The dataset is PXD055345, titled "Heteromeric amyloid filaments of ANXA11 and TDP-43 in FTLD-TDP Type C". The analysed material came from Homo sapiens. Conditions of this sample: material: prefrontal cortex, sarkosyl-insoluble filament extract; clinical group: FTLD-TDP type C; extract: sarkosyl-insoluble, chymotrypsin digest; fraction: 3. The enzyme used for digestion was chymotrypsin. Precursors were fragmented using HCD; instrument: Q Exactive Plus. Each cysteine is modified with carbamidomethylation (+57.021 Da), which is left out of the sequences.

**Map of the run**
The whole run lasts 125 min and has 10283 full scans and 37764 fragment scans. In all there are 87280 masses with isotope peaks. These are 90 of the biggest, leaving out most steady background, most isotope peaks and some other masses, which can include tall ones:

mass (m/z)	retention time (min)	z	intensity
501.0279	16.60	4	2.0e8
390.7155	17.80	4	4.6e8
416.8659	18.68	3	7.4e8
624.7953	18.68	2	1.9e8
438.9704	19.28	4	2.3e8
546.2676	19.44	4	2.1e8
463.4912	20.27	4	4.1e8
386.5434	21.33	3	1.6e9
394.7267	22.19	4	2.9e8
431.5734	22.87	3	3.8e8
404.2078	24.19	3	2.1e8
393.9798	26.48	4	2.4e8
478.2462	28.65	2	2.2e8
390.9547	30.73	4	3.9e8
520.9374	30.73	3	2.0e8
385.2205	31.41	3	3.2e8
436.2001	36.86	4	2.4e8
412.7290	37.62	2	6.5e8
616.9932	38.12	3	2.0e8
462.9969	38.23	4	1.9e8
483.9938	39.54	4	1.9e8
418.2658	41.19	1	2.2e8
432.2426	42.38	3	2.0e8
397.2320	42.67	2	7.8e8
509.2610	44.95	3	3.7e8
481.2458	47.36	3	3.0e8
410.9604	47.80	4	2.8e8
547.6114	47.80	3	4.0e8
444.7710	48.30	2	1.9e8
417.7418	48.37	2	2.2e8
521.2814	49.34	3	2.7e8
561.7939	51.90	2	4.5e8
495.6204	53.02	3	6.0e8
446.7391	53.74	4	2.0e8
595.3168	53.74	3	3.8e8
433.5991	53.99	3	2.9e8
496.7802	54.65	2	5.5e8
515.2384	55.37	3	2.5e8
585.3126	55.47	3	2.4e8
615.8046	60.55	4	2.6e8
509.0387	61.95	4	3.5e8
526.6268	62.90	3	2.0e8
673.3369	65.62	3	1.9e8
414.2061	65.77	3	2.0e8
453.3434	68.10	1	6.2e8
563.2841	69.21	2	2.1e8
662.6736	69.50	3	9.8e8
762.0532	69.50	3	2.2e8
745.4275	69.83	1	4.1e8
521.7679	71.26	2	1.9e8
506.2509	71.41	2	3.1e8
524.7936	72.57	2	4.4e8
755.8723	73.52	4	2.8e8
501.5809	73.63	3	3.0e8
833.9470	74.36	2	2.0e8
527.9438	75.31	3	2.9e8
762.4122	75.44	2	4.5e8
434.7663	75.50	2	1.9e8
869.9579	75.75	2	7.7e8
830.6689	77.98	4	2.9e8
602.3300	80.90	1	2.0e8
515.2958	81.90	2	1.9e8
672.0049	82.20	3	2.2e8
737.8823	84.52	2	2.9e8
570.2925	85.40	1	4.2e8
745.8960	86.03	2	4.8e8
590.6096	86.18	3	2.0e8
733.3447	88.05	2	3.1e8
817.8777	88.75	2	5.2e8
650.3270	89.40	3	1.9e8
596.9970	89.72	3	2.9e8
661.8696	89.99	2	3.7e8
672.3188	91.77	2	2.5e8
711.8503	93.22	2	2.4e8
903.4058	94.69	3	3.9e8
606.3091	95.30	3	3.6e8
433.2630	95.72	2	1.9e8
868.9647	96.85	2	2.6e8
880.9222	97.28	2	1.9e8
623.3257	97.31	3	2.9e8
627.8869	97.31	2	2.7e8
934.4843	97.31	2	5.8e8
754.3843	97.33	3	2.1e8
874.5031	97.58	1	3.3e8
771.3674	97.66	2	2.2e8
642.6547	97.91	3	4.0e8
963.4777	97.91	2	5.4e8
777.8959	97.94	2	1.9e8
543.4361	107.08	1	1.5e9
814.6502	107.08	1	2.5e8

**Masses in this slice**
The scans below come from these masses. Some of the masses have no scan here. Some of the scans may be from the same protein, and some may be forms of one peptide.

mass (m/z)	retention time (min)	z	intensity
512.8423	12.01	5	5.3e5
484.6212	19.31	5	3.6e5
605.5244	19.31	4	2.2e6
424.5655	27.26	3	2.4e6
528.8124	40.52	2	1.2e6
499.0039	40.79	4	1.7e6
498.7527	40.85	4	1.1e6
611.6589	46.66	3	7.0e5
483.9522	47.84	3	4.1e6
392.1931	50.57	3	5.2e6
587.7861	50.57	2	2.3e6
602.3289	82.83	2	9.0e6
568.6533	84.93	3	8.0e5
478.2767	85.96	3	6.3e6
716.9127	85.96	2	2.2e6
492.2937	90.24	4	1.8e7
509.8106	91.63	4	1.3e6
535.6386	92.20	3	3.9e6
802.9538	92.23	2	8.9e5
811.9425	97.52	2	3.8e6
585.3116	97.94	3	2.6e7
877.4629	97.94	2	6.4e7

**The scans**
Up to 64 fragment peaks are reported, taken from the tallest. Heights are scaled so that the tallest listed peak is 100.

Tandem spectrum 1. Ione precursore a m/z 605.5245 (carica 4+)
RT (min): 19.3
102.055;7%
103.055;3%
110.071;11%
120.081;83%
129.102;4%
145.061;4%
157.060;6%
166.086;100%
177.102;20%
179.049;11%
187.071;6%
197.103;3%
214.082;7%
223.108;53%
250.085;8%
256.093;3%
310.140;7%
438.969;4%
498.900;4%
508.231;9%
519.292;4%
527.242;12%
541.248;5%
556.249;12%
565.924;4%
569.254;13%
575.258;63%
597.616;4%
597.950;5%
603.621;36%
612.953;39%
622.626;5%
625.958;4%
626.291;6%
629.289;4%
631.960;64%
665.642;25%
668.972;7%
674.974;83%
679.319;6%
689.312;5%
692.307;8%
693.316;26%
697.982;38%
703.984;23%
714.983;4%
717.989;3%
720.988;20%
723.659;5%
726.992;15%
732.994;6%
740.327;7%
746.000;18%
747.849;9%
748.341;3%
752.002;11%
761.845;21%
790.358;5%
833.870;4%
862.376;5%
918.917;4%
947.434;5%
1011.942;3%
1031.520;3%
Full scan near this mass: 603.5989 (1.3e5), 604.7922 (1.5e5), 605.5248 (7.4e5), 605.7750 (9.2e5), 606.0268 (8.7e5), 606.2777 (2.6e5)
Assignments: 166.086 [y(1)+ +F], 223.108 [y(2)+ +G], 310.140 [y(3)+ +S], 629.289 [b(14)++], 693.316 [b(15)++ +Q], 761.845 [b(16)++ +H], 508.231 [b(16)+++], 790.358 [b(17)++ +G], 527.242 [b(17)+++], 833.870 [b(18)++ +S], 556.249 [b(18)+++], 862.376 [b(19)++ +G], 575.258 [b(19)+++], 918.917 [b(20)++ +L], 612.953 [b(20)+++], 947.434 [b(21)++ +G], 631.960 [b(21)+++], 674.974 [b(22)+++ +E], 703.984 [b(23)+++ +S], 732.994 [b(24)+++ +S], 752.002 [b(25)+++ +G], 197.103 [b(2)-NH3+], 145.061 [GS internal], 187.071 [GE internal], 102.055 [E immonium], 110.071 [H immonium], 120.081 [F immonium]
Proposed sequence: GRHGSGSGRSSSSGQHGSGLGESSGF - fairly high, 90%
Protein: Hornerin (HRNR, Q86YZ3), a common contaminant

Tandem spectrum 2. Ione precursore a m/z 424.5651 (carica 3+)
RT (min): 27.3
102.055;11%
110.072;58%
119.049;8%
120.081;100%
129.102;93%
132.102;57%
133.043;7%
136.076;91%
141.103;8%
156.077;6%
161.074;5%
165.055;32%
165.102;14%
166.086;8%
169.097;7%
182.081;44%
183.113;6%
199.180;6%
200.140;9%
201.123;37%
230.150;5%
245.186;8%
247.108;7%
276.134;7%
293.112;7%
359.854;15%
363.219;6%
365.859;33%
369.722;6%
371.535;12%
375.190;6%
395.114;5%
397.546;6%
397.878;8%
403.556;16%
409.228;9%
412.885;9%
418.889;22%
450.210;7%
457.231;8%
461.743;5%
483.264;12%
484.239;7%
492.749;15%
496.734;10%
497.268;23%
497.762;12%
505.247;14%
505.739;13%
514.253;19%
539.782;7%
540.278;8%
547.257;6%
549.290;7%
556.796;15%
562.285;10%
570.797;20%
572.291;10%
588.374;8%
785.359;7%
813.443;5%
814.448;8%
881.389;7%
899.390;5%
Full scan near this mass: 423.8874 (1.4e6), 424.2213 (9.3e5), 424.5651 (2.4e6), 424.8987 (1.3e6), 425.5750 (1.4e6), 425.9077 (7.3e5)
Assignments: 132.102 [y(1)+ +L], 245.186 [y(2)+ +L], 588.374 [y(5)+ +TKN], 363.219 [y(6)++ +H], 572.291 [y(10)++], 547.257 [b(5)+], 785.359 [b(7)+ +HT], 457.231 [b(8)++ +K], 514.253 [b(9)++ +N], 570.797 [b(10)++ +L], 169.097 [b(2)-NH3+], 505.247 [b(9)-H2O++], 505.739 [b(9)-NH3++], 562.285 [b(10)-NH3++], 418.889 [precursor-NH3+++], 102.055 [E immonium], 110.072 [H immonium]
Proposed sequence: KGMTEHTKNLL - high, 99%
Protein: PRKCA-binding protein (PICK1, Q9NRD5)

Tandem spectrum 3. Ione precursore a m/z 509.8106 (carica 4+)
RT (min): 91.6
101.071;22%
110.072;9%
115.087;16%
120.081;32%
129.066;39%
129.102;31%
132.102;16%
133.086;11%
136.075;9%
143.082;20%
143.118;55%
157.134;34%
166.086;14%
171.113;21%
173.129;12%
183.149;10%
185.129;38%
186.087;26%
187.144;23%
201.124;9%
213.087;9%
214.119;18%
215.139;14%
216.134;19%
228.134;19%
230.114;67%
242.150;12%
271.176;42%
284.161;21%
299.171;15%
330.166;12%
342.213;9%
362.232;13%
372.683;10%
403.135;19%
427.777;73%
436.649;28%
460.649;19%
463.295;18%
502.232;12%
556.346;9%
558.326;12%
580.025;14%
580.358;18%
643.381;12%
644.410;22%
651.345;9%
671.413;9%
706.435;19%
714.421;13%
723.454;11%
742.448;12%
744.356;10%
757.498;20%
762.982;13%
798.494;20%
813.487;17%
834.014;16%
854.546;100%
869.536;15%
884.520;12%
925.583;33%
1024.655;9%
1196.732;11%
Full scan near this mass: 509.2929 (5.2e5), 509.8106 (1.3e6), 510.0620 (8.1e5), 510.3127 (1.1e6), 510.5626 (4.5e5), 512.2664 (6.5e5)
Assignments: 132.102 [y(1)+ +L], 644.410 [y(5)+], 757.498 [y(6)+ +I], 854.546 [y(7)+ +P], 427.777 [y(7)++], 925.583 [y(8)+ +A], 463.295 [y(8)++], 1024.655 [y(9)+ +V], 1196.732 [y(11)+ +TA], 706.435 [y(13)++ +SK], 762.982 [y(14)++ +I], 798.494 [y(15)++ +A], 834.014 [y(16)++ +A], 556.346 [y(16)+++], 869.536 [y(17)++ +A], 580.025 [y(17)+++], 129.066 [b(2)+ +AG], 186.087 [b(3)+ +G], 299.171 [b(4)+ +I], 101.071 [a(2)+], 271.176 [a(4)+], 214.119 [AAA internal], 228.134 [GGI internal], 242.150 [GIA internal], 723.454 [PIERVK internal], 580.358 [y(17)+++ isotope]
Proposed sequence: AGGIAAAISKTAVAPIERVKL - high, 99%
Protein: ADP/ATP translocase 3 (SLC25A6, P12236)

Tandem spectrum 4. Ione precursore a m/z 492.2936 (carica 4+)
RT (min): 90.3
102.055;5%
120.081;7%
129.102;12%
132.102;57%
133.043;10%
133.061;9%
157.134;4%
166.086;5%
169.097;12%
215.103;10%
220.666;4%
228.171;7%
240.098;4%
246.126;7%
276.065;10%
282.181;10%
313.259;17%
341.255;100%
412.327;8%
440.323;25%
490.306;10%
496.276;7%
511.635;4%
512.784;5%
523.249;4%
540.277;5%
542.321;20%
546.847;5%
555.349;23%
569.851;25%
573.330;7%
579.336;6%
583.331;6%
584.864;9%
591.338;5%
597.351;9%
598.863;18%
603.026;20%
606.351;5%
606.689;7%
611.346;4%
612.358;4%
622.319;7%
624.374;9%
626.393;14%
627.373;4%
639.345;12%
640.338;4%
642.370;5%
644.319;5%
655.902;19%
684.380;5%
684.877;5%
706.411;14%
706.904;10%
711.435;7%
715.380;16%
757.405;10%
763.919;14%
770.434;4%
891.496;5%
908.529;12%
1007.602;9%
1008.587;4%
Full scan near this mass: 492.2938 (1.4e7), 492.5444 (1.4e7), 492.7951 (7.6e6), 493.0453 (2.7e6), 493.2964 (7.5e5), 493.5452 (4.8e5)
Assignments: 132.102 [y(1)+ +L], 770.434 [y(7)+], 569.851 [y(10)++ +VRI], 626.393 [y(11)++ +I], 706.411 [y(12)++ +C], 763.919 [y(13)++ +D], 228.171 [b(2)+ +K(me3)G], 341.255 [b(3)+ +I], 440.323 [b(4)+ +V], 220.666 [b(4)++], 555.349 [b(5)+ +D], 715.380 [b(6)+ +C], 542.321 [b(9)++ +IVR], 598.863 [b(10)++ +I], 711.435 [b(12)++ +PK], 579.336 [b(15)+++ +EQG], 612.358 [b(16)+++ +V], 313.259 [a(3)+], 412.327 [a(4)+], 215.103 [VD internal], 276.065 [DC internal], 540.277 [PKEQG internal], 639.345 [PKEQGV internal], 102.055 [E immonium], 133.043 [C(cam) immonium]
Proposed sequence: K(me3)GIVDCIVRIPKEQGVL - medium, 75%
Protein: ADP/ATP translocase 3 (SLC25A6, P12236), if the peptide is right

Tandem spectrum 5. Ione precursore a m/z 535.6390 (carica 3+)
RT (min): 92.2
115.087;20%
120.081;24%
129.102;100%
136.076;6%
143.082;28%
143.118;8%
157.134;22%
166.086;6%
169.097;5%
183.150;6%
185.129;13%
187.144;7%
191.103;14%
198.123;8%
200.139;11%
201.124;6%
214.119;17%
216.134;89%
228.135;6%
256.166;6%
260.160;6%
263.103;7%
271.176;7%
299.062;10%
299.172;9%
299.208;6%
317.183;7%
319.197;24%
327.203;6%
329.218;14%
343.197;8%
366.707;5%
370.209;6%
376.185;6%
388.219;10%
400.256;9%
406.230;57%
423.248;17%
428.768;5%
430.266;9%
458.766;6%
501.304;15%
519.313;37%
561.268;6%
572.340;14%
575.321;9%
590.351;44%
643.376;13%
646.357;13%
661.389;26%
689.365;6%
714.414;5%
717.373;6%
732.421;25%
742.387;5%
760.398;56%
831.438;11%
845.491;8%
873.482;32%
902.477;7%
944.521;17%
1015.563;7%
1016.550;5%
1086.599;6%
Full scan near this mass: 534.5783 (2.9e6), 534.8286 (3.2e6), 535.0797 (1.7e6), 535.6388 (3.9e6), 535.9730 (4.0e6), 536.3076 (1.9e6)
Assignments: 191.103 [y(2)+ +TA], 319.197 [y(3)+ +K], 406.230 [y(4)+ +S], 519.313 [y(5)+ +I], 260.160 [y(5)++], 590.351 [y(6)+ +A], 661.389 [y(7)+ +A], 732.421 [y(8)+ +A], 572.340 [y(13)++], 200.139 [b(2)+ +AK], 575.321 [b(5)+ +DFL], 646.357 [b(6)+ +A], 760.398 [b(8)+ +GG], 873.482 [b(9)+ +I], 944.521 [b(10)+ +A], 1015.563 [b(11)+ +A], 1086.599 [b(12)+ +A], 388.219 [y(4)-H2O+], 501.304 [y(5)-H2O+], 643.376 [y(7)-H2O+], 714.414 [y(8)-H2O+], 742.387 [b(8)-H2O+], 845.491 [a(9)+], 115.087 [AA-CO internal], 143.082 [AA internal], 157.134 [LA-CO internal], 185.129 [LA internal], 198.123 [SK-H2O internal], 201.124 [IS internal], 214.119 [AAA internal], 216.134 [SK internal], 228.135 [GGI internal], 256.166 [IAA internal], 263.103 [DF internal], 299.172 [LAGG internal], 317.183 [SKT internal], 327.203 [IAAA internal], 329.218 [ISK internal], 343.197 [AAIS internal], 376.185 [DFL internal], 400.256 [AISK internal], 430.266 [ISKT internal], 120.081 [F immonium]
Proposed sequence: AKDFLAGGIAAAISKTA - high, 99%
Protein: ADP/ATP translocase 3 (SLC25A6, P12236)

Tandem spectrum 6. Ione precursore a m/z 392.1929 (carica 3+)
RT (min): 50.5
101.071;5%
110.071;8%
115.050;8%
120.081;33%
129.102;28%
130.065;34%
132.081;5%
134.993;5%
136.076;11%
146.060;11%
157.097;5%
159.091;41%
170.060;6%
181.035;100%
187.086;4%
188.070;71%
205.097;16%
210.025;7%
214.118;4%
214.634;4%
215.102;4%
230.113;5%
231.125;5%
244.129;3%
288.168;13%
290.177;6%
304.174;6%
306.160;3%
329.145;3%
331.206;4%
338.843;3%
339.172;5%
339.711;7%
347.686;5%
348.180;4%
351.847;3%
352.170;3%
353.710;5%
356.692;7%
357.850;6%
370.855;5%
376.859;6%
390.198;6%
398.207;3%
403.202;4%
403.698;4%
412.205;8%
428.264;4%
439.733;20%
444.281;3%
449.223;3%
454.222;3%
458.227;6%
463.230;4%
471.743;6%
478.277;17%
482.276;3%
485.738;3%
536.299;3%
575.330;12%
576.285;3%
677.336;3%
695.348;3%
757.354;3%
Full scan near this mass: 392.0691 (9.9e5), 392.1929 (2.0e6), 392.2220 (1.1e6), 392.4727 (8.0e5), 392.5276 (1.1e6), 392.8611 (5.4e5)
Assignments: 205.097 [y(1)+ +W], 352.170 [y(2)+ +F], 115.050 [b(2)+ +GG], 214.118 [b(3)+ +V], 329.145 [b(4)+ +D], 695.348 [b(7)+ +KHT], 348.180 [b(7)++], 412.205 [b(8)++ +Q], 485.738 [b(9)++ +F], 187.086 [y(1)-H2O+], 576.285 [b(6)-H2O+], 677.336 [b(7)-H2O+], 339.172 [b(7)-H2O++], 403.202 [b(8)-H2O++], 403.698 [b(8)-NH3++], 101.071 [Q immonium], 110.071 [H immonium], 120.081 [F immonium], 159.091 [W immonium]
Proposed sequence: GGVDKHTQFW - high, 99%
Protein: ADP/ATP translocase 3 (SLC25A6, P12236)

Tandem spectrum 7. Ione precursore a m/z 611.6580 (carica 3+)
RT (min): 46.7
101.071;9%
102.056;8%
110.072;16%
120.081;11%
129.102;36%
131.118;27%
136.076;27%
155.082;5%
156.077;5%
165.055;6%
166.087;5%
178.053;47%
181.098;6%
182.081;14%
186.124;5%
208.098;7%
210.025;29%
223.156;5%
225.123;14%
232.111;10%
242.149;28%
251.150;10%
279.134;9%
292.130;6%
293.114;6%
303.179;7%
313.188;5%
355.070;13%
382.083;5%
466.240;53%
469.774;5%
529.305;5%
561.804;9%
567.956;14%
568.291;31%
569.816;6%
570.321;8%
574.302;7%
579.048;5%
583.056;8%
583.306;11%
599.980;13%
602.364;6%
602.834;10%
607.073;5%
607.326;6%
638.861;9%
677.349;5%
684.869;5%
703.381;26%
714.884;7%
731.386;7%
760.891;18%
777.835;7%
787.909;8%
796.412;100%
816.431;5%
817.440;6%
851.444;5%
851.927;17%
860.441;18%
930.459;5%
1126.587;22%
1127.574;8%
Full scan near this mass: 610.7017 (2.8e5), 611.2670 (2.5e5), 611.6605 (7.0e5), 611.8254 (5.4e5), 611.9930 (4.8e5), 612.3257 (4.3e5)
Assignments: 182.081 [y(1)+ +Y], 466.240 [y(3)+ +QR], 638.861 [y(10)++], 703.381 [y(11)++ +E], 760.891 [y(12)++ +D], 796.412 [y(13)++ +A], 860.441 [y(14)++ +Q], 242.149 [b(2)+ +LQ], 313.188 [b(3)+ +A], 787.909 [y(13)-NH3++], 851.444 [y(14)-H2O++], 851.927 [y(14)-NH3++], 225.123 [b(2)-NH3+], 561.804 [b(10)-NH3++], 817.440 [b(14)-H2O++], 101.071 [Q immonium], 102.056 [E immonium], 136.076 [Y immonium]
Proposed sequence: LQADEANKRLLDQRY - high, 99%
Protein: E3 ubiquitin-protein ligase RNF14 (RNF14, Q9UBS8)

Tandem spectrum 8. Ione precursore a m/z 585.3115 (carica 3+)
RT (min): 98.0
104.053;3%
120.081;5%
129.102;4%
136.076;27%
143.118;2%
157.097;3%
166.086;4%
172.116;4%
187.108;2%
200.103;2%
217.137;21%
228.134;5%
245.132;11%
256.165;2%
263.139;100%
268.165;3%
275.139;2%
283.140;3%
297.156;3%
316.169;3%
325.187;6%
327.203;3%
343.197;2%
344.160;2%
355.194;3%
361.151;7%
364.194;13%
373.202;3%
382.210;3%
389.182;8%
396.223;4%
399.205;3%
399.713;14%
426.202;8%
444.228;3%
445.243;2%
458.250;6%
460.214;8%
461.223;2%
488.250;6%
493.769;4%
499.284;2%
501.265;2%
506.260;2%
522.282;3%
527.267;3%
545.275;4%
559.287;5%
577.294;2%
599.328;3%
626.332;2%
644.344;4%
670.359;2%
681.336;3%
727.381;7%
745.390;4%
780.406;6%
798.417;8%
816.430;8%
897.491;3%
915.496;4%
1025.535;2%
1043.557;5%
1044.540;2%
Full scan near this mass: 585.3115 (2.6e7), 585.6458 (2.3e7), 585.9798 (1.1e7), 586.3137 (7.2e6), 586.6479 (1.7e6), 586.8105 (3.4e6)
Assignments: 166.086 [y(1)+ +F], 263.139 [y(2)+ +P], 426.202 [y(3)+ +Y], 245.132 [b(2)+ +MI], 316.169 [b(3)+ +A], 444.228 [b(4)+ +Q], 545.275 [b(5)+ +T], 644.344 [b(6)+ +V], 745.390 [b(7)+ +T], 816.430 [b(8)+ +A], 915.496 [b(9)+ +V], 1043.557 [b(11)+ +AG], 527.267 [b(5)-H2O+], 626.332 [b(6)-H2O+], 727.381 [b(7)-H2O+], 798.417 [b(8)-H2O+], 897.491 [b(9)-H2O+], 217.137 [a(2)+], 129.102 [GV-CO internal], 157.097 [GV internal], 187.108 [VS internal], 200.103 [AQ internal], 228.134 [VAG internal], 256.165 [GVV internal], 327.203 [VAGV internal], 343.197 [TAVA internal], 104.053 [M immonium], 120.081 [F immonium], 136.076 [Y immonium]
Proposed sequence: MIAQTVTAVAGVVSYPF - high, 99%
Protein: ADP/ATP translocase 3 (SLC25A6, P12236)

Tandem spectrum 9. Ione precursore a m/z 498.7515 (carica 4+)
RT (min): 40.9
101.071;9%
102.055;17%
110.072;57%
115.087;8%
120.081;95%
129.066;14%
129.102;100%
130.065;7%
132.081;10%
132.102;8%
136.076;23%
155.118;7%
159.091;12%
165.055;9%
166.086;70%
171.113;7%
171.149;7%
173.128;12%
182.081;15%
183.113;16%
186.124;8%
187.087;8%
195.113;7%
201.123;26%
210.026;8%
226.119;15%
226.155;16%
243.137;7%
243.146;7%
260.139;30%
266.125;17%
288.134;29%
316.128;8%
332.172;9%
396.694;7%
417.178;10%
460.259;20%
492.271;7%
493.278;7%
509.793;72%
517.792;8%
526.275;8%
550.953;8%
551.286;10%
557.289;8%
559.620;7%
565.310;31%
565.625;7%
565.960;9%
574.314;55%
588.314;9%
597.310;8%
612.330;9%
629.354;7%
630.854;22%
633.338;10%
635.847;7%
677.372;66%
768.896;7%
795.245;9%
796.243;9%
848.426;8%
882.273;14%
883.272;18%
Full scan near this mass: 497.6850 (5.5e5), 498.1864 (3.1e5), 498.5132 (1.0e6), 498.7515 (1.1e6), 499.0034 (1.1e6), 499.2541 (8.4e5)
Assignments: 182.081 [y(1)+ +Y], 677.372 [y(5)+], 460.259 [y(7)++ +NK], 509.793 [y(8)++ +V], 574.314 [y(9)++ +E], 630.854 [y(10)++ +L], 288.134 [b(2)+ +TW], 417.178 [b(3)+ +E], 565.310 [y(9)-H2O++], 260.139 [a(2)+], 102.055 [E immonium], 136.076 [Y immonium], 159.091 [W immonium]
Proposed sequence: TWENSNLEVNKPKNRY - high, 99%
Protein: Receptor-type tyrosine-protein phosphatase F (PTPRF, P10586)

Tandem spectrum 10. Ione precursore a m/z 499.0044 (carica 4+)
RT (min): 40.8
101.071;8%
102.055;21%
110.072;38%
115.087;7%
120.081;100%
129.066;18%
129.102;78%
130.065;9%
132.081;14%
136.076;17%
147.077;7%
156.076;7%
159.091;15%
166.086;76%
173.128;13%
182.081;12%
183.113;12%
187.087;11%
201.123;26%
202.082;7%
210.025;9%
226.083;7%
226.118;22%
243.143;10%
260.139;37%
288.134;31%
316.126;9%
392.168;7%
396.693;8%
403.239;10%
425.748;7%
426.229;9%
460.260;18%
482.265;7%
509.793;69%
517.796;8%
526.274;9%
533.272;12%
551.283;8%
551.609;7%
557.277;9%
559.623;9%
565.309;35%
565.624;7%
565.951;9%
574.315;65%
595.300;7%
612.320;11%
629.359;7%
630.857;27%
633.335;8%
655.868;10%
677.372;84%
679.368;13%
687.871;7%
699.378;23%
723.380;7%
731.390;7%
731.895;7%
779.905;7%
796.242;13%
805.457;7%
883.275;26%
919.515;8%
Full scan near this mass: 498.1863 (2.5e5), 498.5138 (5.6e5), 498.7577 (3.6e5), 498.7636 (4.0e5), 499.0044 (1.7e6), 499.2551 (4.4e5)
Assignments: 182.081 [y(1)+ +Y], 677.372 [y(5)+], 403.239 [y(6)++ +K], 919.515 [y(7)+ +N], 460.260 [y(7)++], 509.793 [y(8)++ +V], 574.315 [y(9)++ +E], 630.857 [y(10)++ +L], 687.871 [y(11)++ +N], 731.390 [y(12)++ +S], 288.134 [b(2)+ +TW], 565.309 [y(9)-H2O++], 679.368 [y(11)-NH3++], 779.905 [y(13)-NH3++], 260.139 [a(2)+], 316.126 [NSN internal], 102.055 [E immonium], 136.076 [Y immonium], 159.091 [W immonium], 731.895 [y(12)++ isotope]
Proposed sequence: TWENSNLEVNKPKNRY with an M+1 precursor - high, 99%
Protein: Receptor-type tyrosine-protein phosphatase F (PTPRF, P10586)

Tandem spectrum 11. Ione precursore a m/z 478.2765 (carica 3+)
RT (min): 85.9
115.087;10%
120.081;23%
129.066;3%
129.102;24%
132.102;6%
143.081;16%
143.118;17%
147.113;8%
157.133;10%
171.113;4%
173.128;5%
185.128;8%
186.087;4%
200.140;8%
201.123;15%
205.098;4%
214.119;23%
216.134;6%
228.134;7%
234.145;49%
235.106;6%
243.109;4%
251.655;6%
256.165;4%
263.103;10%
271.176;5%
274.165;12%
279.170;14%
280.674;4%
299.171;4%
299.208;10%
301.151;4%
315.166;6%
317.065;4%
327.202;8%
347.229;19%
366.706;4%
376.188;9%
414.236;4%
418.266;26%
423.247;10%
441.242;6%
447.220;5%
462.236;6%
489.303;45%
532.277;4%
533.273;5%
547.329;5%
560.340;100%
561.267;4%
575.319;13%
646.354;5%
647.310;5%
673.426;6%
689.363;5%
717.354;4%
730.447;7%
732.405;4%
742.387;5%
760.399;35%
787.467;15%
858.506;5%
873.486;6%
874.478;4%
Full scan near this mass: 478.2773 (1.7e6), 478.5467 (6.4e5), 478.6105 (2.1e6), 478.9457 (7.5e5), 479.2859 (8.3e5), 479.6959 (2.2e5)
Against scan 5, the neutral mass is about 172.09 Da lighter. Recurring here: scan 5's b(2)+, b(5)+, b(6)+, b(8)+ and b(9)+. Moved by the same mass: scan 5's y(3)+ to 147.113 (y(1)+ here), y(4)+ to 234.145 (y(2)+ here), y(5)+ to 347.229 (y(3)+ here), y(6)+ to 418.266 (y(4)+ here), y(7)+ to 489.303 (y(5)+ here).
Assignments: 147.113 [y(1)+ +K], 234.145 [y(2)+ +S], 347.229 [y(3)+ +I], 418.266 [y(4)+ +A], 489.303 [y(5)+ +A], 560.340 [y(6)+ +A], 280.674 [y(6)++], 673.426 [y(7)+ +I], 730.447 [y(8)+ +G], 787.467 [y(9)+ +G], 858.506 [y(10)+ +A], 200.140 [b(2)+ +AK], 315.166 [b(3)+ +D], 462.236 [b(4)+ +F], 575.319 [b(5)+ +L], 646.354 [b(6)+ +A], 760.399 [b(8)+ +GG], 873.486 [b(9)+ +I], 129.102 [y(1)-H2O+], 216.134 [y(2)-H2O+], 201.123 [y(4)-NH3++], 742.387 [b(8)-H2O+], 732.405 [a(8)+], 115.087 [AA-CO internal], 129.066 [AG internal], 143.081 [AA internal], 143.118 [GI-CO internal], 157.133 [LA-CO internal], 171.113 [GI internal], 185.128 [LA internal], 186.087 [AGG internal], 214.119 [AAA internal], 228.134 [GGI internal], 235.106 [DF-CO internal], 256.165 [IAA internal], 263.103 [DF internal], 299.171 [LAGG internal], 327.202 [IAAA internal], 376.188 [DFL internal], 120.081 [F immonium]
Proposed sequence: AKDFLAGGIAAAISK - high, 99%
Protein: ADP/ATP translocase 3 (SLC25A6, P12236)

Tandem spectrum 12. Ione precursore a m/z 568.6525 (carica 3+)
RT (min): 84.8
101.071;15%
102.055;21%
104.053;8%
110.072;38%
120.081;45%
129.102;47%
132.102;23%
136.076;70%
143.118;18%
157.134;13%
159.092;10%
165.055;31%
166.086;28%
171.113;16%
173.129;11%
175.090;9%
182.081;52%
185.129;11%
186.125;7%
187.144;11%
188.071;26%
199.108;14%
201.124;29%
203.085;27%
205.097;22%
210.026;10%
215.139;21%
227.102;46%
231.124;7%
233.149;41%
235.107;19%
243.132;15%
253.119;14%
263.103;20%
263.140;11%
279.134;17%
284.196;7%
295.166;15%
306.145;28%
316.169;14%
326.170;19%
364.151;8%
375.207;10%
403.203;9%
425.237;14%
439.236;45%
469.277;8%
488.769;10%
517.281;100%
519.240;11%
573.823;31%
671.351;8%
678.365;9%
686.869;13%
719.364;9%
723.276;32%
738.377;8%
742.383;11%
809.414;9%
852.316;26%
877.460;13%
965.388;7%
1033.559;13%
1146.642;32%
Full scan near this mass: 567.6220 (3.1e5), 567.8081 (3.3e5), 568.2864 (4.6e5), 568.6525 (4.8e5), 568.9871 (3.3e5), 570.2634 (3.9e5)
Assignments: 132.102 [y(1)+ +L], 233.149 [y(2)+ +T], 678.365 [b(6)+], 375.207 [b(7)++ +A], 877.460 [b(8)+ +Q], 439.236 [b(8)++], 488.769 [b(9)++ +V], 1033.559 [b(10)+ +G], 517.281 [b(10)++], 1146.642 [b(11)+ +L], 573.823 [b(11)++], 686.869 [b(13)++ +PE], 215.139 [y(2)-H2O+], 326.170 [PEV internal], 101.071 [Q immonium], 102.055 [E immonium], 110.072 [H immonium]
Proposed sequence: RIAHAEAQVGLPEVTL - high, 99%
Protein: Peroxisomal bifunctional enzyme (EHHADH, Q08426)

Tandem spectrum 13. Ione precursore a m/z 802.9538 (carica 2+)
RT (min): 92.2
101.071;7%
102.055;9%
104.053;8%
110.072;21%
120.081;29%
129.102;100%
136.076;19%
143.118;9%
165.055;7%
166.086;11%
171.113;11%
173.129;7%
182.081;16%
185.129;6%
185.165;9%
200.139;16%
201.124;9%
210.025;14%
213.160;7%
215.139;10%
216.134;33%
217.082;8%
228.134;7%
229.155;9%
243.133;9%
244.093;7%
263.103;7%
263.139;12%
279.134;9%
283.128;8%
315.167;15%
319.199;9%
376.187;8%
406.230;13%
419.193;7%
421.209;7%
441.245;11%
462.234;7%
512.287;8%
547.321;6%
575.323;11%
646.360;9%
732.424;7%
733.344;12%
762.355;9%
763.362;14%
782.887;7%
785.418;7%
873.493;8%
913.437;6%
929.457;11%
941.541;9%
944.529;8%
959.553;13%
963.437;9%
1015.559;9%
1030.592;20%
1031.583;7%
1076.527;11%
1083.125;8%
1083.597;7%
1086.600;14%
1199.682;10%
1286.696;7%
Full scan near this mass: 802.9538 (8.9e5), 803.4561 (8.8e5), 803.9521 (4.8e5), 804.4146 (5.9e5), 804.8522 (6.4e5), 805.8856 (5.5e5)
Same neutral mass as scan 5, in a different charge state and at about the same time. Recurring here: that scan's b(6)+, b(9)+, b(10)+, b(11)+, b(12)+, y(3)+, y(4)+ and y(8)+.
Assignments: 319.199 [y(3)+ +KTA], 406.230 [y(4)+ +S], 732.424 [y(8)+], 959.553 [y(11)+ +GGI], 1030.592 [y(12)+ +A], 200.139 [b(2)+ +AK], 315.167 [b(3)+ +D], 462.234 [b(4)+ +F], 575.323 [b(5)+ +L], 646.360 [b(6)+ +A], 873.493 [b(9)+ +GGI], 944.529 [b(10)+ +A], 1015.559 [b(11)+ +A], 1086.600 [b(12)+ +A], 1199.682 [b(13)+ +I], 1286.696 [b(14)+ +S], 941.541 [y(11)-H2O+], 547.321 [a(5)+], 228.134 [GGI internal], 376.187 [DFL internal], 120.081 [F immonium]
Proposed sequence: AKDFLAGGIAAAISKTA - high, 99%
Protein: ADP/ATP translocase 3 (SLC25A6, P12236)

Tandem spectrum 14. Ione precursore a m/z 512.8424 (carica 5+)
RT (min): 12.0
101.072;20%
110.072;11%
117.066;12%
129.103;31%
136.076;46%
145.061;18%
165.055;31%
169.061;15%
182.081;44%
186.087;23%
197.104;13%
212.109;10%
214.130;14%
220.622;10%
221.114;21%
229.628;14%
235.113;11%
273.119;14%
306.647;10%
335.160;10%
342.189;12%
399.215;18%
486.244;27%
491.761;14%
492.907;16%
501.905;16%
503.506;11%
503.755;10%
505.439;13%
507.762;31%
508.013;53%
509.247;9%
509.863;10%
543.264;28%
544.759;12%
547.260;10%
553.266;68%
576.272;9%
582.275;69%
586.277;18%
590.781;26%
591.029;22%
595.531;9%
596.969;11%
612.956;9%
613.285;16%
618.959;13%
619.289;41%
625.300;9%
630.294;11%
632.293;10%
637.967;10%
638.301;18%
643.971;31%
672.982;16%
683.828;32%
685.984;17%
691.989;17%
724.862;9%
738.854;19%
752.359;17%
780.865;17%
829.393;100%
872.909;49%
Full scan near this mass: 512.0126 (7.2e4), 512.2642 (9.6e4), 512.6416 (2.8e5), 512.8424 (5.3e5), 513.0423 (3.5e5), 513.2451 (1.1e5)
Assignments: 182.081 [y(1)+ +Y], 683.828 [y(13)++], 752.359 [y(14)++ +H], 501.905 [y(14)+++], 780.865 [y(15)++ +G], 829.393 [y(16)++ +P], 553.266 [y(16)+++], 872.909 [y(17)++ +S], 582.275 [y(17)+++], 643.971 [y(19)+++ +GQ], 672.982 [y(20)+++ +S], 691.989 [y(21)+++ +G], 214.130 [b(2)+ +GR], 342.189 [b(3)+ +Q], 399.215 [b(4)+ +G], 486.244 [b(5)+ +S], 543.264 [b(6)+ +G], 630.294 [b(7)+ +S], 197.104 [b(2)-NH3+], 235.113 [b(5)-NH3++], 306.647 [b(7)-H2O++], 335.160 [b(8)-H2O++], 117.066 [GS-CO internal], 145.061 [GS internal], 186.087 [QG internal], 273.119 [QGS internal], 101.072 [Q immonium], 110.072 [H immonium], 136.076 [Y immonium]
Proposed sequence: GRQGSGSGQSPGHGQRGSGSRQSPSY with an M+1 precursor - fairly high, 90%
Protein: Hornerin (HRNR, Q86YZ3), a common contaminant

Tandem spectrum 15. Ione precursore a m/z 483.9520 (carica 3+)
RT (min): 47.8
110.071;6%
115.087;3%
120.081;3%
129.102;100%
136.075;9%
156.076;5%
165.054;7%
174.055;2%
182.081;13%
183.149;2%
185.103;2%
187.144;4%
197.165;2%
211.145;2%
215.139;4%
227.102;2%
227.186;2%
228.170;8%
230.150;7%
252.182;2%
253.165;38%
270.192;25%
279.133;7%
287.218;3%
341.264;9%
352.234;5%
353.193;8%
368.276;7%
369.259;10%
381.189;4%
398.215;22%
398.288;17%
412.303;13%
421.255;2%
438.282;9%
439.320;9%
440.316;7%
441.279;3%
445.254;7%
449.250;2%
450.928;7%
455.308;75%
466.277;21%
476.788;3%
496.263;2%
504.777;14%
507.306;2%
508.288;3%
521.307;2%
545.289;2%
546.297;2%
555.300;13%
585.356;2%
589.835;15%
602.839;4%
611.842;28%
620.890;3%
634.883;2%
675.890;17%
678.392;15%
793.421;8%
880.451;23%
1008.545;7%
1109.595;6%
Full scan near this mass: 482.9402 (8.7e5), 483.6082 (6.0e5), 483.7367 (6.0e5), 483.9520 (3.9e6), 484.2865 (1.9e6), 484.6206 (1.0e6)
Assignments: 182.081 [y(1)+ +Y], 508.288 [y(4)+ +RGL], 678.392 [y(6)+ +GI], 793.421 [y(7)+ +D], 880.451 [y(8)+ +S], 1008.545 [y(9)+ +K], 504.777 [y(9)++], 1109.595 [y(10)+ +T], 555.300 [y(10)++], 611.842 [y(11)++ +I], 675.890 [y(12)++ +K], 450.928 [y(12)+++], 228.170 [b(2)+ +VK], 634.883 [b(12)++], 496.263 [y(9)-NH3++], 546.297 [y(10)-H2O++], 602.839 [y(11)-H2O++], 211.145 [b(2)-NH3+], 136.075 [Y immonium]
Proposed sequence: VKITKSDGIRGLY - high, 99%
Protein: ADP/ATP translocase 3 (SLC25A6, P12236)

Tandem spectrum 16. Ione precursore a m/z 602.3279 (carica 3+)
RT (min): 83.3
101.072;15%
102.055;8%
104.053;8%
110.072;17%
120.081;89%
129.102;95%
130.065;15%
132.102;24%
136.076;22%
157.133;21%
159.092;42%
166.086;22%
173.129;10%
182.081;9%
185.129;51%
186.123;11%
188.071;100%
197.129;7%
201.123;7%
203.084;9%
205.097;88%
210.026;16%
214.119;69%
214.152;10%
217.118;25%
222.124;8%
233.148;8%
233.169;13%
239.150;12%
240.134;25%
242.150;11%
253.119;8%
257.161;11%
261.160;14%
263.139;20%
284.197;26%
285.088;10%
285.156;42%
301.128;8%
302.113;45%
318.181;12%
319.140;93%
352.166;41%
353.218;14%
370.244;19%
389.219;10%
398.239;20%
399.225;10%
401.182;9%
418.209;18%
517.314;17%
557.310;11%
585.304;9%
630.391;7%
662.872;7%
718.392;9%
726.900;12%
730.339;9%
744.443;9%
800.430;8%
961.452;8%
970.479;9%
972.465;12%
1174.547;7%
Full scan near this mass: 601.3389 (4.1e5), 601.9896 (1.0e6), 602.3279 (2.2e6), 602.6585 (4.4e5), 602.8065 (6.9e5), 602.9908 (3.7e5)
Assignments: 205.097 [y(1)+ +W], 352.166 [y(2)+ +F], 961.452 [y(7)+], 257.161 [b(2)+ +KQ], 370.244 [b(3)+ +I], 517.314 [b(4)+ +F], 630.391 [b(5)+ +L], 744.443 [b(7)+ +GG], 662.872 [b(12)++], 726.900 [b(13)++ +Q], 800.430 [b(14)++ +F], 239.150 [b(2)-H2O+], 240.134 [b(2)-NH3+], 120.081 [b(2)-H2O++], 353.218 [b(3)-NH3+], 718.392 [b(13)-NH3++], 214.119 [GGV internal], 318.181 [FLG internal], 389.219 [QIF internal], 101.072 [Q immonium], 110.072 [H immonium], 159.092 [W immonium]
Proposed sequence: KQIFLGGVDKHTQFW with an M+1 precursor - fairly high, 90%
Protein: ADP/ATP translocase 3 (SLC25A6, P12236)

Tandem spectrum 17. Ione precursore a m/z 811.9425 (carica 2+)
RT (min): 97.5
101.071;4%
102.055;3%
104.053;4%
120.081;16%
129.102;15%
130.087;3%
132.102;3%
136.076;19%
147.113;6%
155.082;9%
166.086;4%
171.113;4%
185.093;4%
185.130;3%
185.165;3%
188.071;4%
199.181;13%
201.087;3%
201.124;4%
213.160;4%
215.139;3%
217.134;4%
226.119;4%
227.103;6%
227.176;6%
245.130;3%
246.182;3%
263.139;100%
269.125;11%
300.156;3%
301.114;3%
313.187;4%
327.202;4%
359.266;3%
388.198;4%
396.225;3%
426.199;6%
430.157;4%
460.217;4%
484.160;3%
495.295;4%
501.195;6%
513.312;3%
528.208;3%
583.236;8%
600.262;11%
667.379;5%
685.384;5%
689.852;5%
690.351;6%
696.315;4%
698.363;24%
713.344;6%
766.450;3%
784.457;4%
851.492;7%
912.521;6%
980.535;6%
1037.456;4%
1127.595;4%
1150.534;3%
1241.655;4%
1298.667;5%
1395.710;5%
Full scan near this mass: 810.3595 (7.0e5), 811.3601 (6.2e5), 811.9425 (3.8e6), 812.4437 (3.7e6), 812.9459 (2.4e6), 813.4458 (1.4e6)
Compared with scan 8, the neutral mass is about 131.04 Da lighter. Recurring here: scan 8's y(1)+, y(2)+ and y(3)+. Moved by the same mass: scan 8's b(3)+ to 185.130 (b(2)+ here), b(4)+ to 313.187 (b(3)+ here), b(6)+ to 513.312 (b(5)+ here), b(8)+ to 685.384 (b(7)+ here), b(9)+ to 784.457 (b(8)+ here).
Assignments: 166.086 [y(1)+ +F], 263.139 [y(2)+ +P], 426.199 [y(3)+ +Y], 185.130 [b(2)+ +IA], 313.187 [b(3)+ +Q], 513.312 [b(5)+ +TV], 685.384 [b(7)+ +TA], 784.457 [b(8)+ +V], 912.521 [b(10)+ +AG], 245.130 [y(2)-H2O+], 396.225 [b(4)-H2O+], 495.295 [b(5)-H2O+], 667.379 [b(7)-H2O+], 766.450 [b(8)-H2O+], 171.113 [AV internal], 201.124 [TV internal], 327.202 [VAGV internal], 101.071 [Q immonium], 120.081 [F immonium], 136.076 [Y immonium]
Proposed sequence: IAQTVTAVAGVVSYPF - high, 99%
Protein: ADP/ATP translocase 3 (SLC25A6, P12236)

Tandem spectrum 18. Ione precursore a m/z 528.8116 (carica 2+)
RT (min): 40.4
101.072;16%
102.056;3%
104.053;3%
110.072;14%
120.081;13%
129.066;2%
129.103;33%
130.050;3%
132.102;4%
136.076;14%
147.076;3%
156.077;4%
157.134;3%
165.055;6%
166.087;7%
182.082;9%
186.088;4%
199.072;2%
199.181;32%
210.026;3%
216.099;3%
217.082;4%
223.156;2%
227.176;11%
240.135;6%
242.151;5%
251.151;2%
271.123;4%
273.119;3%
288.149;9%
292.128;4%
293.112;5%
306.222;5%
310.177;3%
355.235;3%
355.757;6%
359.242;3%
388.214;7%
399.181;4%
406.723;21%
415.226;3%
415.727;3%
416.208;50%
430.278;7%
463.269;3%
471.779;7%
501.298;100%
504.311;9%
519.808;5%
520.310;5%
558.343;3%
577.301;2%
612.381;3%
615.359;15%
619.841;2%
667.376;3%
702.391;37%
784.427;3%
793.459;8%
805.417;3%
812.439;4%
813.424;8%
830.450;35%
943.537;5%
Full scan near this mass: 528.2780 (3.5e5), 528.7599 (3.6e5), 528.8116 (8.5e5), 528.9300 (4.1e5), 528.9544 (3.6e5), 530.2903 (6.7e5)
Assignments: 132.102 [y(1)+ +L], 359.242 [y(3)+ +RA], 430.278 [y(4)+ +A], 558.343 [y(5)+ +Q], 615.359 [y(6)+ +G], 702.391 [y(7)+ +S], 830.450 [y(8)+ +Q], 415.727 [y(8)++], 943.537 [y(9)+ +L], 227.176 [b(2)+ +LL], 355.235 [b(3)+ +Q], 463.269 [b(9)++], 812.439 [y(8)-H2O+], 813.424 [y(8)-NH3+], 406.723 [y(8)-H2O++], 199.181 [a(2)+], 519.808 [precursor-H2O++], 273.119 [QSG internal], 101.072 [Q immonium], 520.310 [precursor-H2O++ isotope]
Proposed sequence: LLQSGQARAL - high, 99%
Protein: Peroxisomal bifunctional enzyme (EHHADH, Q08426)

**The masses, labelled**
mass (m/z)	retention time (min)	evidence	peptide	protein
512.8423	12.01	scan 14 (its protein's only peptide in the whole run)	GRQGSGSGQSPGHGQRGSGSRQSPSY with an M+1 precursor	HRNR, a contaminant (rests on one peptide)
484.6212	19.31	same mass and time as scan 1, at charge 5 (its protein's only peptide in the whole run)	GRHGSGSGRSSSSGQHGSGLGESSGF	HRNR, a contaminant (rests on one peptide)
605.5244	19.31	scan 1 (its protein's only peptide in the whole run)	GRHGSGSGRSSSSGQHGSGLGESSGF	HRNR, a contaminant (rests on one peptide)
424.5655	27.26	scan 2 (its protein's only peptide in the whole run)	KGMTEHTKNLL	PICK1 (rests on one peptide)
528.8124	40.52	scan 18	LLQSGQARAL	EHHADH
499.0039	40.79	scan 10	TWENSNLEVNKPKNRY with an M+1 precursor	PTPRF
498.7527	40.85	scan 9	TWENSNLEVNKPKNRY	PTPRF
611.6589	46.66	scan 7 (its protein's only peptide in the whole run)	LQADEANKRLLDQRY	RNF14 (rests on one peptide)
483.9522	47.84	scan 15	VKITKSDGIRGLY	SLC25A6
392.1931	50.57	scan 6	GGVDKHTQFW	SLC25A6
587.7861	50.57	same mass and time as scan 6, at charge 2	GGVDKHTQFW	SLC25A6
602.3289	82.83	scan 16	KQIFLGGVDKHTQFW with an M+1 precursor	SLC25A6
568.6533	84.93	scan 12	RIAHAEAQVGLPEVTL	EHHADH
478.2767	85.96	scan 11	AKDFLAGGIAAAISK	SLC25A6
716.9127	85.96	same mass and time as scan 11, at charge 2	AKDFLAGGIAAAISK	SLC25A6
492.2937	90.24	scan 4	K(me3)GIVDCIVRIPKEQGVL (uncertain)	SLC25A6, if the peptide is right
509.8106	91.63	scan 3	AGGIAAAISKTAVAPIERVKL	SLC25A6
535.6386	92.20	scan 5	AKDFLAGGIAAAISKTA	SLC25A6
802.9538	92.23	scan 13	AKDFLAGGIAAAISKTA	SLC25A6
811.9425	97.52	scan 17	IAQTVTAVAGVVSYPF	SLC25A6
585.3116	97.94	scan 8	MIAQTVTAVAGVVSYPF	SLC25A6
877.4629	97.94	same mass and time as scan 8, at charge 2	MIAQTVTAVAGVVSYPF	SLC25A6

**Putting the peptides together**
- Scans 1 and 14: 2 peptides of Hornerin (HRNR, Q86YZ3), a common contaminant. These scans cover residues 1116-1167 of its 2850 residues.
- Scans 3, 5, 6, 8, 11, 13, 15, 16 and 17: 8 peptides of ADP/ATP translocase 3 (SLC25A6, P12236). These scans cover residues 9-34, 96-110, 162-174 and 215-231 of its 298 residues. Scan 4 may belong here too.
- Scans 12 and 18: 2 peptides of Peroxisomal bifunctional enzyme (EHHADH, Q08426). These scans cover residues 112-127 and 259-268 of its 723 residues.